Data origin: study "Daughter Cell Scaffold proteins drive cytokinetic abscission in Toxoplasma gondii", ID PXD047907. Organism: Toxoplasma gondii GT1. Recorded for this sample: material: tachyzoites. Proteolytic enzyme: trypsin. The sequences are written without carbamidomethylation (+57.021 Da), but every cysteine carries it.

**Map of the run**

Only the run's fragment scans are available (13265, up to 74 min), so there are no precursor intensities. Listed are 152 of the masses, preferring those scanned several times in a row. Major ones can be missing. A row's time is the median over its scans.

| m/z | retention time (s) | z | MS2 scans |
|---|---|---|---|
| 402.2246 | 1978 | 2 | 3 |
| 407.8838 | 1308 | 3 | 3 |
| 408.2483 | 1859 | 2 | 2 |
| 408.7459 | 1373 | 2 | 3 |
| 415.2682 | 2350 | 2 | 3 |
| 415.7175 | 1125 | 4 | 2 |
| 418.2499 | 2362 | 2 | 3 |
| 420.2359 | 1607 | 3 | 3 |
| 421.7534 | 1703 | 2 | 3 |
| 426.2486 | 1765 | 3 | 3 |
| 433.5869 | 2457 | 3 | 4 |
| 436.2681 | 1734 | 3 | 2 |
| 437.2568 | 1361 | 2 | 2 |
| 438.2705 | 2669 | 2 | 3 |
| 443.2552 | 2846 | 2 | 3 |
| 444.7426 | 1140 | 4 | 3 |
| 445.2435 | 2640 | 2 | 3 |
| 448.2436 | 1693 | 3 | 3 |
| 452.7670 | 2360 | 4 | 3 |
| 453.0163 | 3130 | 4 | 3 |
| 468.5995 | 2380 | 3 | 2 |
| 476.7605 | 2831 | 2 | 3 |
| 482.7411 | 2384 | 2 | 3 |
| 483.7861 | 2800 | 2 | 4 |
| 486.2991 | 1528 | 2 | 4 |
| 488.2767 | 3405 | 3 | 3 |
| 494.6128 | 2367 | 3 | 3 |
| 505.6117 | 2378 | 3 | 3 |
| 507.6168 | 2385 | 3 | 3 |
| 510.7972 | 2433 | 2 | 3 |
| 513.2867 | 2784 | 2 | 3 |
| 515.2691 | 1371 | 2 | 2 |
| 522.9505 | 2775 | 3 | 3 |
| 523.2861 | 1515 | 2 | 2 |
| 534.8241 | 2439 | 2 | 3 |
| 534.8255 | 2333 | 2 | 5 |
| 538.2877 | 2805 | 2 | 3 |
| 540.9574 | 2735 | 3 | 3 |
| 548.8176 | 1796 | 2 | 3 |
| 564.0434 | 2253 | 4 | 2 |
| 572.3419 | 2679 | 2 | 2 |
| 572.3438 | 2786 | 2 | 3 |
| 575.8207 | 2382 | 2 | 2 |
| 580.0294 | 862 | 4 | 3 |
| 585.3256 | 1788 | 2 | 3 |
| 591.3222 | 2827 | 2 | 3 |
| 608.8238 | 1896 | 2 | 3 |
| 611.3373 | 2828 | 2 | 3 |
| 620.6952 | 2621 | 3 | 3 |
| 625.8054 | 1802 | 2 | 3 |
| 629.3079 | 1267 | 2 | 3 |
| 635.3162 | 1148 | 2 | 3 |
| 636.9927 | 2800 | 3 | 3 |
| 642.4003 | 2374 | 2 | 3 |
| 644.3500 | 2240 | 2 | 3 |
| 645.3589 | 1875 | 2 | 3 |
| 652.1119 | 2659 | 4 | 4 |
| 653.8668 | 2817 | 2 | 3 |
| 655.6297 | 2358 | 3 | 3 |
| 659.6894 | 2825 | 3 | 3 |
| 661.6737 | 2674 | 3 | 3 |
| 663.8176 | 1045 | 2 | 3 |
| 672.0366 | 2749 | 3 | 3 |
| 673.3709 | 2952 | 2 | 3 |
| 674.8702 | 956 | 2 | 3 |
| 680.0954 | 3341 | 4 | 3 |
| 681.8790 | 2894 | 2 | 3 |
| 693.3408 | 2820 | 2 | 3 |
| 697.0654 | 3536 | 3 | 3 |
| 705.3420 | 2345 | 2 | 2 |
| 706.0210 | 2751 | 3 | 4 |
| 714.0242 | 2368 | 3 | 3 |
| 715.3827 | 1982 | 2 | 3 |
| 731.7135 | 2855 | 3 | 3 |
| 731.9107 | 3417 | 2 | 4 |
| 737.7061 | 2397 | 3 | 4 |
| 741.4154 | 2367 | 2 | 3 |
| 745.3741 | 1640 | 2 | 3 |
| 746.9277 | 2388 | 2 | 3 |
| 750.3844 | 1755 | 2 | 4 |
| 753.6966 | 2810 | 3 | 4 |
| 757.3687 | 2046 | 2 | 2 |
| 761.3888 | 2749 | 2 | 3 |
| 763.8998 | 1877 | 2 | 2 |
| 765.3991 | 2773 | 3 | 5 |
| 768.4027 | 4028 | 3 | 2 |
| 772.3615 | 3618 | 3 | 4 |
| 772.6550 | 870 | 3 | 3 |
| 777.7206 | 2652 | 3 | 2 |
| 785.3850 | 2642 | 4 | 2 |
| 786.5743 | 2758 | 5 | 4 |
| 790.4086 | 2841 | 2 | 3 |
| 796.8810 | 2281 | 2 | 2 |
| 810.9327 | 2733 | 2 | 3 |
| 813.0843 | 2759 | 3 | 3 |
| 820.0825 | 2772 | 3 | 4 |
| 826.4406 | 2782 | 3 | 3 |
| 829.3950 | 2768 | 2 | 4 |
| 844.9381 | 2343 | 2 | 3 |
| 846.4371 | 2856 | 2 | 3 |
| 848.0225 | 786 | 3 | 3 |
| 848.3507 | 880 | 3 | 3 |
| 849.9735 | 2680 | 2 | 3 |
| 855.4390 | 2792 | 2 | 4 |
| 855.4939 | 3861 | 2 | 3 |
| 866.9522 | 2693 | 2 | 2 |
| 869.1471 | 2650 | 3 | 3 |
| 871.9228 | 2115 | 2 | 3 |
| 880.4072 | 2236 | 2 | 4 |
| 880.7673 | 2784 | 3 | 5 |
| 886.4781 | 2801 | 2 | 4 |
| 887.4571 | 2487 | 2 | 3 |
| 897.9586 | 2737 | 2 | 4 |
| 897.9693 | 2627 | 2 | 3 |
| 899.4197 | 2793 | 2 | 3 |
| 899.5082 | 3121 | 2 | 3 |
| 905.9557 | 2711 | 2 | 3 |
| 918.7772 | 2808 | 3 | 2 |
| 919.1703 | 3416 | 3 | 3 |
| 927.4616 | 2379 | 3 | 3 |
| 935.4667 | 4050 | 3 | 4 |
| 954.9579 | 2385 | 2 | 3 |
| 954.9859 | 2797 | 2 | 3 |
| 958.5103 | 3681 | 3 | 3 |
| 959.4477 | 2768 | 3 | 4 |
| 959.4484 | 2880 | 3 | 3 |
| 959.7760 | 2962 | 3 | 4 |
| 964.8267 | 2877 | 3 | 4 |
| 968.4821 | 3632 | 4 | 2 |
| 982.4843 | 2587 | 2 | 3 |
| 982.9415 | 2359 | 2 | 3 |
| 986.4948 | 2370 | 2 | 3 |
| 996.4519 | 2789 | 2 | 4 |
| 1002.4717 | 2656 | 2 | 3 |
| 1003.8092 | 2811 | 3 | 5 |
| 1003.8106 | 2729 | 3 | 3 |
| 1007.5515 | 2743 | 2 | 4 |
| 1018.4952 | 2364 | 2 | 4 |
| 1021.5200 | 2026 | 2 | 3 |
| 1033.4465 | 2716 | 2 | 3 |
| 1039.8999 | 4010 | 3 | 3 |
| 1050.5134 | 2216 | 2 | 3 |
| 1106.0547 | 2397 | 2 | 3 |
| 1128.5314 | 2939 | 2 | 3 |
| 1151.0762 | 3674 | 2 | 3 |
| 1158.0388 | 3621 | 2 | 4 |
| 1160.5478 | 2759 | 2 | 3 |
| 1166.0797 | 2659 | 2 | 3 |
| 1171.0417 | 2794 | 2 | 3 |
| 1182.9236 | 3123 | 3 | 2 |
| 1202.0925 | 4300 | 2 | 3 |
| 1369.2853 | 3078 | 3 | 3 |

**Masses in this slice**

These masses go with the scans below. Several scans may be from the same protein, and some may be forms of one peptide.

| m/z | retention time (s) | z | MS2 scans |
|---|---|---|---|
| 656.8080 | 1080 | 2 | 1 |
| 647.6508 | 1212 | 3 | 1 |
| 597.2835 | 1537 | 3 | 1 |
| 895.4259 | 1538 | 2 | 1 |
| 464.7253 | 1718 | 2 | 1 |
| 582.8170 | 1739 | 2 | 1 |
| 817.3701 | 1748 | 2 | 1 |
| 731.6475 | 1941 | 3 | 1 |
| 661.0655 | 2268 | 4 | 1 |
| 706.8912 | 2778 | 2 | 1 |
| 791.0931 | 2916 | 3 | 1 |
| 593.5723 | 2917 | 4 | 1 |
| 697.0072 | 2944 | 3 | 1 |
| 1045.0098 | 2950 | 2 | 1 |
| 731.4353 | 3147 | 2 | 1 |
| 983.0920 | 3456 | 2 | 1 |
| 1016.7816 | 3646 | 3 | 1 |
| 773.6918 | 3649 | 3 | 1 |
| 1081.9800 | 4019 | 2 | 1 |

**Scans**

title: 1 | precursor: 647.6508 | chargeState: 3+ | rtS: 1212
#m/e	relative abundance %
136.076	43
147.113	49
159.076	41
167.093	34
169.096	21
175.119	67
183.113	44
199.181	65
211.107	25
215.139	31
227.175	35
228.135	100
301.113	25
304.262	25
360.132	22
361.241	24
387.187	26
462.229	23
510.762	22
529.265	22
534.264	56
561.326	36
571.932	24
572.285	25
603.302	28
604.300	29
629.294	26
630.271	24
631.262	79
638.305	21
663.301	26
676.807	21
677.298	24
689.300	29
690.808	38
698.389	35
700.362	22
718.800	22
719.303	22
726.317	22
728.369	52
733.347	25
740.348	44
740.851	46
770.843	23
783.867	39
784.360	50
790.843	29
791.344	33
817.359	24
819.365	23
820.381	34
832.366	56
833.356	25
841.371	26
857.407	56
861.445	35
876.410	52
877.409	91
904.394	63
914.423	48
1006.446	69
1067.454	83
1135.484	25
Ion assignments: none
Candidates, best first: not identified

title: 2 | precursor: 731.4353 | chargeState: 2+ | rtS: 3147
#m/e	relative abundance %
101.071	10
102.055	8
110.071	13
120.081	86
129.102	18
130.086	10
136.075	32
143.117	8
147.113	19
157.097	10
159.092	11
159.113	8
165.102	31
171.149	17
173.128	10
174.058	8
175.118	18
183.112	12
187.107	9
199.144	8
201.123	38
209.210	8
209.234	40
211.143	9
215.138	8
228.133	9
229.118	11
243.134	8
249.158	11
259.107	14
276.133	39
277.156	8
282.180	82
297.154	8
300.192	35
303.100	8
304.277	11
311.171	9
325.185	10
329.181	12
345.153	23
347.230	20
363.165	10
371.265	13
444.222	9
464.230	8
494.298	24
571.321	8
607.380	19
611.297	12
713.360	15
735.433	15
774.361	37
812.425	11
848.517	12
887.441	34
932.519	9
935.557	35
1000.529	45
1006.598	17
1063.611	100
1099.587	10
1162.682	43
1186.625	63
Ion assignments: y1 = 147.113; y3 = 347.230; y4 = 494.298; y5 = 607.380; y6 = 735.433; y7 = 848.517; y8 = 935.557; y9 = 1006.598; y10 = 1063.611; y11 = 1162.682; b2 = 201.123; b3 = 300.192; y1-H2O = 129.102; y1-NH3 = 130.086; b2-H2O = 183.112; b3-H2O = 282.180; a2 = 173.128; int VG = 157.097; int SV-CO = 159.113; int VV-CO = 171.149; int SV = 187.107; int VV = 199.144; int VGA = 228.133; int SLQ-H2O = 311.171; int SLQ = 329.181; Imm-Q = 101.071; Imm-F = 120.081
Candidates, best first:
#1 LSVVGASLQLFSLK	99%
Source protein: Uncharacterized protein (TGGT1_265520, S7UHZ7)

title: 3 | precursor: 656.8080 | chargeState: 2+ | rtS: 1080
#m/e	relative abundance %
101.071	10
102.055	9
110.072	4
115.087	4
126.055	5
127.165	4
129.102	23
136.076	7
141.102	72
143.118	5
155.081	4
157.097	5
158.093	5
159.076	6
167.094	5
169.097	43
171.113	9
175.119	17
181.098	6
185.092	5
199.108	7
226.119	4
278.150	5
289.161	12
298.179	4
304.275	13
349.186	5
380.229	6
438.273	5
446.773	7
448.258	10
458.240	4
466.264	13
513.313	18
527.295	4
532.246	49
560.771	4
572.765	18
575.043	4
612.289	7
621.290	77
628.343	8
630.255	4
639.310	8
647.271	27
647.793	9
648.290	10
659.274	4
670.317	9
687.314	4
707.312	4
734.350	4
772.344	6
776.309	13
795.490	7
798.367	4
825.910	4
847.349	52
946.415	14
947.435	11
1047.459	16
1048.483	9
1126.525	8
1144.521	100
Ion assignments: y1 = 175.119; y2 = 289.161; y5 = 532.246; y6 = 647.271; y7 = 776.309; y8 = 847.349; y9 = 946.415; y10 = 1047.459; y11 = 1144.521; y11 2+ = 572.765; y12 2+ = 621.290; b2 = 169.097; b5 = 466.264; y1-NH3 = 158.093; y12-H2O 2+ = 612.289; b4-H2O = 349.186; b5-H2O = 448.258; a2 = 141.102; a5 = 438.273; p-NH3 2+ = 648.290; int VA-CO = 143.118; int VA = 171.113; int PT-H2O = 181.098; int PT = 199.108; Imm-E = 102.055
Candidates, best first:
#1 APPTVAEN[Deamidated]GGENR	99%
Source protein: Uncharacterized protein (TGGT1_265520, S7UHZ7)

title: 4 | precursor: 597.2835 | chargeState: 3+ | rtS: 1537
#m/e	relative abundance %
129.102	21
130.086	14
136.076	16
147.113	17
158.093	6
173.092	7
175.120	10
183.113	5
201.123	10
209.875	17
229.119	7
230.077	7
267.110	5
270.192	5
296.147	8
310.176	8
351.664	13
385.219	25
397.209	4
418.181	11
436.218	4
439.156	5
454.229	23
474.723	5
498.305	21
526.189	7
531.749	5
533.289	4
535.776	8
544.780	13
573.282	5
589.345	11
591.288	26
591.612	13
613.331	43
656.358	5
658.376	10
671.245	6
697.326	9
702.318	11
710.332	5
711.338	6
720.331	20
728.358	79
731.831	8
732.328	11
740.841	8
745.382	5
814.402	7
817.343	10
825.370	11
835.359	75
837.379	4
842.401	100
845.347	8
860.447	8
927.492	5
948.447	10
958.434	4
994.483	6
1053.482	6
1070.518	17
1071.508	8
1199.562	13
Ion assignments: y1 = 147.113; y2 = 310.176; y3 = 397.209; y4 = 454.229; y5 = 591.288; y5 2+ = 296.147; y6 = 720.331; y7 = 835.359; y7 2+ = 418.181; y8 = 948.447; y8 2+ = 474.723; y9 2+ = 531.749; b2 = 270.192; b3 = 385.219; b4 = 498.305; b5 = 613.331; b6 = 728.358; b7 = 842.401; b9 = 1070.518; b10 = 1199.562; b12 2+ = 697.326; b13 2+ = 740.841; y1-H2O = 129.102; y1-NH3 = 130.086; y4-H2O = 436.218; y5-H2O = 573.282; y6-H2O = 702.318; y6-H2O 2+ = 351.664; y7-H2O = 817.343; b6-NH3 = 711.338; b7-NH3 = 825.370; b9-NH3 = 1053.482; b13-H2O 2+ = 731.831; b13-NH3 2+ = 732.328; a7 = 814.402; p-NH3 3+ = 591.612; int ID-CO = 201.123; int ID = 229.119; int DN = 230.077; int EH = 267.110; int DEHG = 439.156; Imm-Y = 136.076
Candidates, best first:
#1 RIDLDDNIDEHGSYK	99%
Source protein: Putative nucleosome assembly protein (NAP) (TGGT1_288630, A0A125YGQ6)

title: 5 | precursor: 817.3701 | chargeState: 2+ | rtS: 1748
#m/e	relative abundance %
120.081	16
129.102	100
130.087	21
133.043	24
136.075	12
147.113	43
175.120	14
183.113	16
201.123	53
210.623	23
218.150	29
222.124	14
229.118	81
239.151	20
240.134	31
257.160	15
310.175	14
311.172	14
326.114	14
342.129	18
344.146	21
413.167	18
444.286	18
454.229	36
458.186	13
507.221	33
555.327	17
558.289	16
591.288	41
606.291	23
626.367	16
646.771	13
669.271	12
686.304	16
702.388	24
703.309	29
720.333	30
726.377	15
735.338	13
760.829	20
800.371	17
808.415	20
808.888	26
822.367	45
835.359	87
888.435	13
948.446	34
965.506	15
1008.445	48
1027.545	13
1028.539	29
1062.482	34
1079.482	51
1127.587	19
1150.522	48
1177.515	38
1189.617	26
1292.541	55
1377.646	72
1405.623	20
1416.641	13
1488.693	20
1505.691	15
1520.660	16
Relative to scan 4, the neutral mass is about 156.10 Da lighter. Shared peaks include that scan's y1, y2, y4, y5, y6, y7 and y8. Moved by the same mass: scan 4's b3 to 229.118 (b2 here), b7 to 686.304 (b6 here).
Ion assignments: y1 = 147.113; y2 = 310.175; y4 = 454.229; y5 = 591.288; y6 = 720.333; y7 = 835.359; y8 = 948.446; y9 = 1062.482; y10 = 1177.515; y11 = 1292.541; y11 2+ = 646.771; y12 = 1405.623; y12 2+ = 703.309; y13 = 1520.660; y13 2+ = 760.829; b2 = 229.118; b6 = 686.304; y1-H2O = 129.102; y1-NH3 = 130.087; b6-NH3 = 669.271; a2 = 201.123; int DLD = 344.146; int LDDN = 458.186; Imm-Y = 136.075
Candidates, best first:
#1 IDLDDNIDEHGSYK	99%
Source protein: Putative nucleosome assembly protein (NAP) (TGGT1_288630, A0A125YGQ6)
Probable co-eluting peptide: KQGGLAAWSEVCEAK, charge 2, m/z 817.41; its peaks: y2 = 218.150; b2 = 257.160; y4 = 507.221; b6 = 555.327; y5 = 606.291; b7 = 626.367; y6 = 735.338; y7 = 822.367; y8 = 1008.445; y9 = 1079.482; b11 = 1127.587; y10 = 1150.522; y13 = 1377.646

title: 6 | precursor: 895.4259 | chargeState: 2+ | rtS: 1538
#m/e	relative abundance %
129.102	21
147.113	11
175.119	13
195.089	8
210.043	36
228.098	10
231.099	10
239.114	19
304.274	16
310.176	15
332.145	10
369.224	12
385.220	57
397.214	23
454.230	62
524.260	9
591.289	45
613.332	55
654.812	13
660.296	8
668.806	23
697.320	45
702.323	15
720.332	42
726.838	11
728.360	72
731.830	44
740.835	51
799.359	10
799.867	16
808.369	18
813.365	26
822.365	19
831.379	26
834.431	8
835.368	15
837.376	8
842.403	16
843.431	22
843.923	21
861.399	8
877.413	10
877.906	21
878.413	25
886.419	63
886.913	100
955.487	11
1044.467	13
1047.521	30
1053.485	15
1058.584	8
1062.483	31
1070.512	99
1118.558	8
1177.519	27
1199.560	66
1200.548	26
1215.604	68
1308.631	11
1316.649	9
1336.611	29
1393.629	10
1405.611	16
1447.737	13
Same neutral mass as scan 4, in a different charge state and at about the same time. The peaks in common include that scan's b13 2+, y1, y2, y3, y4, y5, y6 and y7.
Ion assignments: y1 = 147.113; y2 = 310.176; y3 = 397.214; y4 = 454.230; y5 = 591.289; y6 = 720.332; y7 = 835.368; y9 = 1062.483; y10 = 1177.519; y12 = 1405.611; b3 = 385.220; b5 = 613.332; b6 = 728.360; b7 = 842.403; b8 = 955.487; b9 = 1070.512; b10 = 1199.560; b11 = 1336.611; b11 2+ = 668.806; b12 = 1393.629; b12 2+ = 697.320; b13 2+ = 740.835; b14 2+ = 822.365; y1-H2O = 129.102; y6-H2O = 702.323; y9-H2O = 1044.467; y14-H2O 2+ = 808.369; b9-NH3 = 1053.485; b11-NH3 2+ = 660.296; b13-H2O 2+ = 731.830; b14-H2O 2+ = 813.365; p-H2O 2+ = 886.419; p-NH3 2+ = 886.913; int HG = 195.089
Candidates, best first:
#1 RIDLDDNIDEHGSYK	99%
Source protein: Putative nucleosome assembly protein (NAP) (TGGT1_288630, A0A125YGQ6)

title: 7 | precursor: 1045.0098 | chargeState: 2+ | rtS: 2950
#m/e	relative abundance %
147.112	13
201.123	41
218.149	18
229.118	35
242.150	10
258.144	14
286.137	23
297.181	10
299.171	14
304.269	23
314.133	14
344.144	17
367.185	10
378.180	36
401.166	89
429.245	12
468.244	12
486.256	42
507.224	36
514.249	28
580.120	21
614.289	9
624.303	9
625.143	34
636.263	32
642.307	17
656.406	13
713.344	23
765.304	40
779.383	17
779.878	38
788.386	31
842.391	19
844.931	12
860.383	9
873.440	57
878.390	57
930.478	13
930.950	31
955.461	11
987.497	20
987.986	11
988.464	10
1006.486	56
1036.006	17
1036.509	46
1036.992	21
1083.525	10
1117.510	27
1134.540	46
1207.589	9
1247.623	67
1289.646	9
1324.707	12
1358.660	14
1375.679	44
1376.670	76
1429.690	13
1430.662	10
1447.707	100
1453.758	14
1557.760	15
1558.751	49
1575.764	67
Ion assignments: y1 = 147.112; y2 = 218.149; y3 = 378.180; y4 = 507.224; y5 = 636.263; y6 = 765.304; y7 = 878.390; y8 = 1006.486; y9 = 1134.540; y10 = 1247.623; y11 = 1376.670; y12 = 1447.707; y13 = 1575.764; y13 2+ = 788.386; y14 2+ = 844.931; y15 2+ = 873.440; y16 2+ = 930.950; y17 2+ = 987.497; b2 = 229.118; b3 = 344.144; b4 = 401.166; b5 = 514.249; b6 = 642.307; b7 = 713.344; b8 = 842.391; b9 = 955.461; b10 = 1083.525; b12 = 1324.707; b13 = 1453.758; y7-H2O = 860.383; y8-H2O = 988.464; y9-NH3 = 1117.510; y11-H2O = 1358.660; y12-H2O = 1429.690; y13-H2O = 1557.760; y13-NH3 = 1558.751; y13-H2O 2+ = 779.383; y13-NH3 2+ = 779.878; b6-H2O = 624.303; a2 = 201.123; a5 = 486.256; p-H2O 2+ = 1036.006; int IQ = 242.150; int LDG = 286.137; int GIQ = 299.171
Candidates, best first:
#1 DLDGIQAELQKLEEECAK	99%
Source protein: Putative nucleosome assembly protein (NAP) (TGGT1_288630, A0A125YGQ6)

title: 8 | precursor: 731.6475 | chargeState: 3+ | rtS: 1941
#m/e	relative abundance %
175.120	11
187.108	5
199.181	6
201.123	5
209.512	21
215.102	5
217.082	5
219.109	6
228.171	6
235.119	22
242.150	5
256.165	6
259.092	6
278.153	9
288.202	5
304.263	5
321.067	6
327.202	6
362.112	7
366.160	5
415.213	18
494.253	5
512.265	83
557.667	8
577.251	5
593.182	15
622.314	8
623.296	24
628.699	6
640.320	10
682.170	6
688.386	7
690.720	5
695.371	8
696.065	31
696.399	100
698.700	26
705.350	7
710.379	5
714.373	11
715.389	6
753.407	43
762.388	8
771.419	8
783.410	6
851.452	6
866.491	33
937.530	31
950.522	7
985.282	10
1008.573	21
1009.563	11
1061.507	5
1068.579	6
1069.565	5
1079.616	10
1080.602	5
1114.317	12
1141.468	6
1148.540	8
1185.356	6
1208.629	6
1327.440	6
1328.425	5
Ion assignments: y2 = 278.153; y3 = 415.213; y4 = 512.265; y5 = 640.320; y6 = 753.407; y7 = 866.491; y8 = 937.530; y9 = 1008.573; y10 = 1079.616; y11 = 1208.629; b4 = 362.112; b6 = 682.170; b9 = 985.282; b10 = 1114.317; b11 = 1185.356; b13 = 1327.440; y4-H2O = 494.253; y5-NH3 = 623.296; int SE = 217.082; int PH = 235.119; int LQ = 242.150; int AAL = 256.165; int EE = 259.092; int CC = 321.067; int AAAL = 327.202; int PHM = 366.160
Candidates, best first:
#1 GSGCCCSSEEAAALLQPHMK	99%
Source protein: Putative nucleosome assembly protein (NAP) (TGGT1_288630, A0A125YGQ6)

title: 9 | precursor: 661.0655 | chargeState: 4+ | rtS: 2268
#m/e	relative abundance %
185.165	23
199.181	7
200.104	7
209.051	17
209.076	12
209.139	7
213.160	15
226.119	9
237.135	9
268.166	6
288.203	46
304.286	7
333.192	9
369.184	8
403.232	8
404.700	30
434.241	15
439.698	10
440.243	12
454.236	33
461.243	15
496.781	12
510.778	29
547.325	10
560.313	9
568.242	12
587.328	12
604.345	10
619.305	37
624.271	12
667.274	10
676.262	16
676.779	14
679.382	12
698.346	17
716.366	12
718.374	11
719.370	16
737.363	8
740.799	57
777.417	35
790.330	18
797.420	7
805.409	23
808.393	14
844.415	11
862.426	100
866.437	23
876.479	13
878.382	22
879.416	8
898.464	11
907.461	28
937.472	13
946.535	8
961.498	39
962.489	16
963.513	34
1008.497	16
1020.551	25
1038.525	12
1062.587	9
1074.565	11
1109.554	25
Ion assignments: y2 = 333.192; y3 = 434.241; y4 = 547.325; y6 = 777.417; y7 = 876.479; y8 = 963.513; y9 = 1062.587; b2 = 237.135; b7 = 878.382; b7 2+ = 439.698; b9 2+ = 568.242; b12 2+ = 740.799; b13 2+ = 790.330; b11-H2O 2+ = 667.274; a2 = 209.139
Candidates, best first:
#1 HVQFHNDPCSEEVVSVTEITWK	99%
Source protein: Putative nucleosome assembly protein (NAP) (TGGT1_288630, A0A125YGQ6)

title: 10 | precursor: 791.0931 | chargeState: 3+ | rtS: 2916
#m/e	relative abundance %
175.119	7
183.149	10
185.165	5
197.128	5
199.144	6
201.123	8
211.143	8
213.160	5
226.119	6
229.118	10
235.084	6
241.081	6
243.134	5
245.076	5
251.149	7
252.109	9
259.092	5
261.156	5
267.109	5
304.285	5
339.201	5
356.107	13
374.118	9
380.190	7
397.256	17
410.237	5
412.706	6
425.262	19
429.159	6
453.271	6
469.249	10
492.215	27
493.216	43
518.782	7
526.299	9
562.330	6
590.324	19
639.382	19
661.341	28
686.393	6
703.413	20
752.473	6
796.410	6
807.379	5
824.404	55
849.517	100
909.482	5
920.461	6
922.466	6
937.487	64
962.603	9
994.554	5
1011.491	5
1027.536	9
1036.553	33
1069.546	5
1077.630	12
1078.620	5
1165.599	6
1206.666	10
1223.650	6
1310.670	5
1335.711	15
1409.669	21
Ion assignments: y3 = 397.256; y4 = 526.299; y5 = 639.382; y6 = 752.473; y7 = 849.517; y7 2+ = 425.262; y8 = 962.603; y9 = 1077.630; y10 = 1206.666; y11 = 1335.711; b2 = 252.109; b6 = 661.341; b7 = 824.404; b7 2+ = 412.706; b8 = 937.487; b8 2+ = 469.249; b9 = 1036.553; b9 2+ = 518.782; b10 = 1165.599; b12 = 1409.669; b2-NH3 = 235.084; b7-NH3 = 807.379; b8-NH3 = 920.461; a7 = 796.410; int IP-CO = 183.149; int LV-CO = 185.165; int VE-CO = 201.123; int IP = 211.143; int LV = 213.160; int PQ = 226.119; int VE = 229.118; int EE-H2O = 241.081; int LE = 243.134; int ED = 245.076; int HL = 251.149; int EE = 259.092; int EH = 267.109; int PQL = 339.201; int EED-H2O = 356.107; int EED = 374.118; int LEH = 380.190; int PQLA = 410.237; int PILE = 453.271; int PILEHL = 703.413
Candidates, best first:
#1 NHPQLAYLVEEDIPILEHLK	99%
Source protein: Putative nucleosome assembly protein (NAP) (TGGT1_288630, A0A125YGQ6)

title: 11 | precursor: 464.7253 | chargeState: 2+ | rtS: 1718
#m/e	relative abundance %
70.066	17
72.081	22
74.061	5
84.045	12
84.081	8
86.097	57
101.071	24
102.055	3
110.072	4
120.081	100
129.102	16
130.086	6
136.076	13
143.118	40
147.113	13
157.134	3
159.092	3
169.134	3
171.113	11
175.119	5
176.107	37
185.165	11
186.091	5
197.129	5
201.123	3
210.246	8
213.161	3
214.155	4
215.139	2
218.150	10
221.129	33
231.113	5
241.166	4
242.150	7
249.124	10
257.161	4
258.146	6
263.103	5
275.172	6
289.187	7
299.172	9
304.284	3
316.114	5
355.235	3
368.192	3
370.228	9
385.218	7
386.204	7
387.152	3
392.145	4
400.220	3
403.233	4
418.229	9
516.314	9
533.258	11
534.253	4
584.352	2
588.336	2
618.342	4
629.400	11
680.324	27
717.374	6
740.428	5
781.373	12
Ion assignments: y1 = 147.113; y2 = 218.150; y3 = 289.187; y4 = 418.229; y5 = 533.258; y6 = 680.324; y7 = 781.373; b2 = 249.124; y1-H2O = 129.102; y1-NH3 = 130.086; y2-NH3 = 201.123; y4-H2O = 400.220; b2-H2O = 231.113; a2 = 221.129; int DEA = 316.114; int DEAA = 387.152; int FDE = 392.145; Imm-T = 74.061; Imm-E-H2O = 84.045; Imm-K-NH3 = 84.081; Imm-E = 102.055; Imm-F = 120.081
Candidates, best first:
#1 FTFDEAAK	99%
Source protein: Putative nucleosome assembly protein (NAP) (TGGT1_288630, A0A125YGQ6)

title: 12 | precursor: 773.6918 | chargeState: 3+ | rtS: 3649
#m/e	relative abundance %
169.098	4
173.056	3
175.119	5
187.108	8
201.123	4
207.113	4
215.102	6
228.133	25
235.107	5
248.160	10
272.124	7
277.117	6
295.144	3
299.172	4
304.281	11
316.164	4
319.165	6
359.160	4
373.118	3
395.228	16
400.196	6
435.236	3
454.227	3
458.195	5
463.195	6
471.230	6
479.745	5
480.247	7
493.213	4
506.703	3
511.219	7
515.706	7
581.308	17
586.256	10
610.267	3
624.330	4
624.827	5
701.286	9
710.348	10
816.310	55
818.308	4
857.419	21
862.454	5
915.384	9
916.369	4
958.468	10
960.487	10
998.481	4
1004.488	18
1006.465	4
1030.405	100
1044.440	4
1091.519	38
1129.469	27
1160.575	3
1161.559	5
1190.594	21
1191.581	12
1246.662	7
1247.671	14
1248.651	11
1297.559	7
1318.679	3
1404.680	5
Ion assignments: y2 = 248.160; y3 = 395.228; y4 = 581.308; y5 = 710.348; y6 = 857.419; y7 = 1004.488; y8 = 1091.519; y9 = 1190.594; y11 = 1404.680; b4 = 400.196; b5 = 471.230; b6 = 586.256; b7 = 701.286; b8 = 816.310; b9 = 915.384; b9 2+ = 458.195; b10 = 1030.405; b10 2+ = 515.706; b11 = 1129.469; b10-H2O 2+ = 506.703; b13-H2O = 1297.559; int VS-H2O = 169.098; int GD = 173.056; int VS = 187.108; int SF-CO = 207.113; int DV = 215.102; int SF = 235.107; int FE = 277.117; int FF = 295.144; int FEW = 463.195; int SFFE = 511.219; int FFEW = 610.267
Candidates, best first:
#1 RAGDADDDVDVVSFFEWFTK	99%
Source protein: Putative nucleosome assembly protein (NAP) (TGGT1_288630, A0A125YGQ6)

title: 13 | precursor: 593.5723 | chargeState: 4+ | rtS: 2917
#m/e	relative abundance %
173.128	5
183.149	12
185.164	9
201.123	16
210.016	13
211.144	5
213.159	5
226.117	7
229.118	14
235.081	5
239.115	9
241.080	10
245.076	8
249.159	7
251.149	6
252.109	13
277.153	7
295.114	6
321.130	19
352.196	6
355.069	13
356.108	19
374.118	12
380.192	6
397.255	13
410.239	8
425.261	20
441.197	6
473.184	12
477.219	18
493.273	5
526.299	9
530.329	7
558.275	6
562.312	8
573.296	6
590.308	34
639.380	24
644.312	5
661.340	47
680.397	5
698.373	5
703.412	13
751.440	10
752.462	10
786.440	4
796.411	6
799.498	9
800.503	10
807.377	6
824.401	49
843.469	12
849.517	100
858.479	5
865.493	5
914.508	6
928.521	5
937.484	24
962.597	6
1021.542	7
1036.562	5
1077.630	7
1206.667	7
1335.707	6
Same neutral mass as scan 10, in a different charge state and at about the same time. The peaks in common include that scan's y5, y6, y7, y7 2+, y8, y9, y10 and y11.
Ion assignments: y3 = 397.255; y4 = 526.299; y5 = 639.380; y6 = 752.462; y7 = 849.517; y7 2+ = 425.261; y8 = 962.597; y9 = 1077.630; y10 = 1206.667; y11 = 1335.707; b2 = 252.109; b4 = 477.219; b4 2+ = 239.115; b5 = 590.308; b6 = 661.340; b7 = 824.401; b8 = 937.484; b9 = 1036.562; b2-NH3 = 235.081; b6-NH3 = 644.312; b7-NH3 = 807.377; a5 = 562.312; a7 = 796.411; int IP-CO = 183.149; int LV-CO = 185.164; int VE-CO = 201.123; int IP = 211.144; int LV = 213.159; int PQ = 226.117; int VE = 229.118; int ED = 245.076; int YL-CO = 249.159; int HL = 251.149; int YL = 277.153; int EED-H2O = 356.108; int EED = 374.118; int LEH = 380.192; int PQLA = 410.239; int VEED = 473.184; int ILEH = 493.273; int PILEHL = 703.412
Candidates, best first:
#1 NHPQLAYLVEEDIPILEHLK	99%
Source protein: Putative nucleosome assembly protein (NAP) (TGGT1_288630, A0A125YGQ6)

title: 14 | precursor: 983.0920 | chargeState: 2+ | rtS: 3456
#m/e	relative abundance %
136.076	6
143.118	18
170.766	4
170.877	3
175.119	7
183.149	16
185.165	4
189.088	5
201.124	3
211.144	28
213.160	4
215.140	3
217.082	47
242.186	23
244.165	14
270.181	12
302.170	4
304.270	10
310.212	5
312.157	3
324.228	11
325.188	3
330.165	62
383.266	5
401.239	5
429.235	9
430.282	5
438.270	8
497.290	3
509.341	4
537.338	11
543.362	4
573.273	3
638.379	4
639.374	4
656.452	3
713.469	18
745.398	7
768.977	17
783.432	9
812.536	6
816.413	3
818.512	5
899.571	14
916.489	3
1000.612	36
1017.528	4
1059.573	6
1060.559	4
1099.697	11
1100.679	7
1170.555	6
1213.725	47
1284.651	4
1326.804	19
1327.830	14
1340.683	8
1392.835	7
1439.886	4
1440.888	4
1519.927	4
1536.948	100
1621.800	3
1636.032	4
Ion assignments: y1 = 175.119; y4 = 430.282; y5 = 543.362; y6 = 656.452; y7 = 713.469; y8 = 812.536; y9 = 899.571; y10 = 1000.612; y11 = 1099.697; y12 = 1213.725; y13 = 1326.804; y14 = 1439.886; y15 = 1536.948; y15 2+ = 768.977; y16 = 1636.032; y16 2+ = 818.512; b2 = 217.082; b3 = 330.165; b4 = 429.235; b6 = 639.374; y15-NH3 = 1519.927; b3-H2O = 312.157; a2 = 189.088; a3 = 302.170; a4 = 401.239; int PL-CO = 183.149; int IV-CO = 185.165; int VT = 201.124; int PL = 211.144; int IV = 213.160; int VGL = 270.181; int IVP = 310.212; int PLI = 324.228; int VGLL = 383.266; int PLIN = 438.270; int PLINV = 537.338; y14 isotope = 1440.888
Candidates, best first:
#1 SEIVPLINVTSVGLLGVVR	99%
Source protein: ThiF family protein (TGGT1_274070, S7WJZ3)

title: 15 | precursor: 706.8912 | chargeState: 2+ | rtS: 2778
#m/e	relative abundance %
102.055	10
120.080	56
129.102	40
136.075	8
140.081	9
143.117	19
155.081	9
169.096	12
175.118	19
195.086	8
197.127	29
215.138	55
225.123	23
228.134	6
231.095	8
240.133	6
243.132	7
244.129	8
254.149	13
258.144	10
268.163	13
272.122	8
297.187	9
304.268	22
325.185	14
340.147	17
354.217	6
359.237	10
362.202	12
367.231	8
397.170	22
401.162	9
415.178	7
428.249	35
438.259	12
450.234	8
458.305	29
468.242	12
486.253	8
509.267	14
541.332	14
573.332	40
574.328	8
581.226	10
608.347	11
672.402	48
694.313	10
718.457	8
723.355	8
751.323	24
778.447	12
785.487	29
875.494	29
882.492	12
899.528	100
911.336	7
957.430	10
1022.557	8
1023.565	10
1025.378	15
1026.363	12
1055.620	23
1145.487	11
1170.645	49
Ion assignments: y1 = 175.118; y3 = 359.237; y4 = 458.305; y5 = 573.332; y6 = 672.402; y7 = 785.487; y8 = 899.528; y10 = 1055.620; y11 = 1170.645; b2 = 243.132; b4 = 415.178; y8-NH3 = 882.492; b2-H2O = 225.123; b3-H2O = 340.147; b4-H2O = 397.170; b7-H2O = 723.355; a1 = 102.055; a2 = 215.138; int NL = 228.134; int DGV = 272.122
Candidates, best first:
#1 EIDGVNLVDVALR	99%
Source protein: Uncharacterized protein (TGGT1_265520, S7UHZ7)

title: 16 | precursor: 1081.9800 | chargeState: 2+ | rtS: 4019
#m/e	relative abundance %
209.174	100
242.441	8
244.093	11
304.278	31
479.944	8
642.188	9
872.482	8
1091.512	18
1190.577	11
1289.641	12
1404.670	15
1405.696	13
Relative to scan 12, this peptide measures about 156.11 Da lighter. Recurring here: that scan's y8, y9 and y11. Shifted by that mass: scan 12's b4 to 244.093 (b3 here).
Ion assignments: y8 = 1091.512; y9 = 1190.577; y10 = 1289.641; y11 = 1404.670; b3 = 244.093; b7-H2O = 642.188
Candidates, best first:
#1 AGDADDDVDVVSFFEWFTK	90%
Source protein: Putative nucleosome assembly protein (NAP) (TGGT1_288630, A0A125YGQ6)

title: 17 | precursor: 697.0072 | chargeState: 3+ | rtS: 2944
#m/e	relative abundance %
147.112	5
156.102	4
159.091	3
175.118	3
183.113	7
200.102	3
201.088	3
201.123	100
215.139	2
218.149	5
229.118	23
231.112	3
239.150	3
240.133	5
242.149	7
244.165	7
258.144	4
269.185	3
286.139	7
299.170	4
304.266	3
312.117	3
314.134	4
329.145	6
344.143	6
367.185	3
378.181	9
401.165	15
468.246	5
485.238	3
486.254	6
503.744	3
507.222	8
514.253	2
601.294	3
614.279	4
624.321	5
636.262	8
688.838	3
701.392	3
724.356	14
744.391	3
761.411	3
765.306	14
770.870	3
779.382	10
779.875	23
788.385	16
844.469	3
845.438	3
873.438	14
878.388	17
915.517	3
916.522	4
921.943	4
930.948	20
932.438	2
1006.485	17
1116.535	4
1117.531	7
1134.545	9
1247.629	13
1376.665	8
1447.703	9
The same neutral mass as scan 7, at another charge and at about the same time. The peaks in common include scan 7's y8, y9, y10, y11, y12, y13 2+, y15 2+ and y16 2+.
Ion assignments: y1 = 147.112; y2 = 218.149; y3 = 378.181; y4 = 507.222; y5 = 636.262; y6 = 765.306; y7 = 878.388; y8 = 1006.485; y8 2+ = 503.744; y9 = 1134.545; y10 = 1247.629; y10 2+ = 624.321; y11 = 1376.665; y11 2+ = 688.838; y12 = 1447.703; y12 2+ = 724.356; y13 2+ = 788.385; y15 2+ = 873.438; y16 2+ = 930.948; b2 = 229.118; b3 = 344.143; b4 = 401.165; b5 = 514.253; y9-H2O = 1116.535; y13-H2O 2+ = 779.382; y13-NH3 2+ = 779.875; y16-H2O 2+ = 921.943; a2 = 201.123; a5 = 486.254; int QA = 200.102; int AE = 201.088; int IQ = 242.149; int LDG = 286.139; int GIQ = 299.170; int QAE = 329.145
Candidates, best first:
#1 DLDGIQAELQKLEEECAK	99%
Source protein: Putative nucleosome assembly protein (NAP) (TGGT1_288630, A0A125YGQ6)

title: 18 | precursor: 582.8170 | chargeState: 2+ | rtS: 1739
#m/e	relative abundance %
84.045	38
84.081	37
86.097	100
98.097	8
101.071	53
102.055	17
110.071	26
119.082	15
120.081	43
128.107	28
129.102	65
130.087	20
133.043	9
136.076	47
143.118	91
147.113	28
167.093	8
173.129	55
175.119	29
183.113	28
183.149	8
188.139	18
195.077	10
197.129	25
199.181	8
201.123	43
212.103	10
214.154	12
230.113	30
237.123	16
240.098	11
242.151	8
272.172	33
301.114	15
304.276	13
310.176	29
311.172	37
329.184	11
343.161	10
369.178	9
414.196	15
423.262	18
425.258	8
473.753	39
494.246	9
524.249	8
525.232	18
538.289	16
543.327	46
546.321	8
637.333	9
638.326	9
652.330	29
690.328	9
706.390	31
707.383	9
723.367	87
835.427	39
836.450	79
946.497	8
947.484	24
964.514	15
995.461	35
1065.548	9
Ion assignments: y1 = 147.113; y2 = 310.176; y3 = 423.262; y4 = 538.289; y5 = 652.330; y6 = 723.367; y7 = 836.450; y8 = 964.514; y9 = 1065.548; b2 = 201.123; b3 = 329.184; y1-H2O = 129.102; y1-NH3 = 130.087; y8-H2O = 946.497; y8-NH3 = 947.484; y8-H2O 2+ = 473.753; b2-H2O = 183.113; b3-H2O = 311.172; a2 = 173.129; int TQ-H2O = 212.103; int QL-CO = 214.154; int TQ = 230.113; int QL = 242.151; int AND = 301.114; int NDL = 343.161; int LAND = 414.196; Imm-Q-NH3 = 84.045; Imm-K-NH3 = 84.081; Imm-L/I = 86.097; Imm-Q = 101.071; Imm-Y = 136.076
Candidates, best first:
#1 VTQLANDLYK	99%
Source protein: Uncharacterized protein (TGGT1_265520, S7UHZ7)

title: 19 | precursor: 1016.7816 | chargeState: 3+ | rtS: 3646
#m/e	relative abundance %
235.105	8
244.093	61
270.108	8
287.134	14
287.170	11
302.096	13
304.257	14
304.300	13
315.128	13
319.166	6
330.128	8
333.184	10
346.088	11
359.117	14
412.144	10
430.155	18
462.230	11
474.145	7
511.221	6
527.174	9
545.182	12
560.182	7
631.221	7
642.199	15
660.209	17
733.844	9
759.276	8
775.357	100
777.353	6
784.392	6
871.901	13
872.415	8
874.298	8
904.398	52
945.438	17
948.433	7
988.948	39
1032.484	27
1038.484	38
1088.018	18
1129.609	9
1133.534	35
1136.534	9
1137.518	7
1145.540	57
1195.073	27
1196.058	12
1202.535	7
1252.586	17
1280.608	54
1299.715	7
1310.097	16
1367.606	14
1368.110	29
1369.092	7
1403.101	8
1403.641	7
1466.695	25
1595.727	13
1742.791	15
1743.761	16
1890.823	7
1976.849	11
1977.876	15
Ion assignments: y3 = 333.184; y4 = 462.230; y7 = 775.357; y8 = 904.398; y9 = 1032.484; y10 = 1133.534; y11 = 1280.608; y12 = 1466.695; y12 2+ = 733.844; y13 = 1595.727; y14 = 1742.791; y14 2+ = 871.901; y15 2+ = 945.438; y16 2+ = 988.948; y17 2+ = 1038.484; y18 2+ = 1088.018; y19 2+ = 1145.540; y20 2+ = 1195.073; y21 2+ = 1252.586; y22 2+ = 1310.097; y23 2+ = 1367.606; b3 = 244.093; b4 = 315.128; b5 = 430.155; b6 = 545.182; b7 = 660.209; b8 = 759.276; b9 = 874.298; y5-H2O 2+ = 287.134; y19-H2O 2+ = 1136.534; b5-H2O = 412.144; b6-H2O = 527.174; b7-H2O = 642.199; int SF = 235.105; int DAD = 302.096; int DDV = 330.128; int DDD = 346.088; int GDAD = 359.117; int SFFE = 511.221; y23 2+ isotope = 1368.110
Candidates, best first:
#1 AGDADDDVDVVSFFEWFTKEPSEEASR	99%
Source protein: Putative nucleosome assembly protein (NAP) (TGGT1_288630, A0A125YGQ6)

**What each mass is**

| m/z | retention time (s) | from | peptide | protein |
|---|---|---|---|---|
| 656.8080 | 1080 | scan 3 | APPTVAEN[Deamidated]GGENR | Uncharacterized protein (S7UHZ7) |
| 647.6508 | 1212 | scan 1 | unlabelled | - |
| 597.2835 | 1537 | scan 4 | RIDLDDNIDEHGSYK | Putative nucleosome assembly protein (NAP) (A0A125YGQ6) |
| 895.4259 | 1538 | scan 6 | RIDLDDNIDEHGSYK | Putative nucleosome assembly protein (NAP) (A0A125YGQ6) |
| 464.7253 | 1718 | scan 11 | FTFDEAAK | Putative nucleosome assembly protein (NAP) (A0A125YGQ6) |
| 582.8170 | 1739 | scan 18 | VTQLANDLYK | Uncharacterized protein (S7UHZ7) |
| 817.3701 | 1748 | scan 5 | IDLDDNIDEHGSYK | Putative nucleosome assembly protein (NAP) (A0A125YGQ6) |
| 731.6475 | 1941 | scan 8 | GSGCCCSSEEAAALLQPHMK | Putative nucleosome assembly protein (NAP) (A0A125YGQ6) |
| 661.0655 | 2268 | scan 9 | HVQFHNDPCSEEVVSVTEITWK | Putative nucleosome assembly protein (NAP) (A0A125YGQ6) |
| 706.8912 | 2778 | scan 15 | EIDGVNLVDVALR | Uncharacterized protein (S7UHZ7) |
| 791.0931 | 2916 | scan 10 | NHPQLAYLVEEDIPILEHLK | Putative nucleosome assembly protein (NAP) (A0A125YGQ6) |
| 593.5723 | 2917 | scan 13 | NHPQLAYLVEEDIPILEHLK | Putative nucleosome assembly protein (NAP) (A0A125YGQ6) |
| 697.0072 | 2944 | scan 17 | DLDGIQAELQKLEEECAK | Putative nucleosome assembly protein (NAP) (A0A125YGQ6) |
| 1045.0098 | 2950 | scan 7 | DLDGIQAELQKLEEECAK | Putative nucleosome assembly protein (NAP) (A0A125YGQ6) |
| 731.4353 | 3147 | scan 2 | LSVVGASLQLFSLK | Uncharacterized protein (S7UHZ7) |
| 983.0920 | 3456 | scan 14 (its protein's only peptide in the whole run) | SEIVPLINVTSVGLLGVVR | ThiF family protein (S7WJZ3) (rests on one peptide) |
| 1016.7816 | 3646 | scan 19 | AGDADDDVDVVSFFEWFTKEPSEEASR | Putative nucleosome assembly protein (NAP) (A0A125YGQ6) |
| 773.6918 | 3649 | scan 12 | RAGDADDDVDVVSFFEWFTK | Putative nucleosome assembly protein (NAP) (A0A125YGQ6) |
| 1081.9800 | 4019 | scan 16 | AGDADDDVDVVSFFEWFTK | Putative nucleosome assembly protein (NAP) (A0A125YGQ6) |

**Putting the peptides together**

- Scans 2, 3, 15 and 18: 4 peptides of Uncharacterized protein (TGGT1_265520, S7UHZ7). These scans cover residues 2-14, 29-38, 215-227 and 402-415 of its 512 residues.
- Scans 4, 5, 6, 7, 8, 9, 10, 11, 12, 13, 16, 17 and 19: 10 peptides of Putative nucleosome assembly protein (NAP) (TGGT1_288630, A0A125YGQ6). These scans cover residues 30-67, 104-138, 141-148, 159-180 and 193-220 of its 281 residues.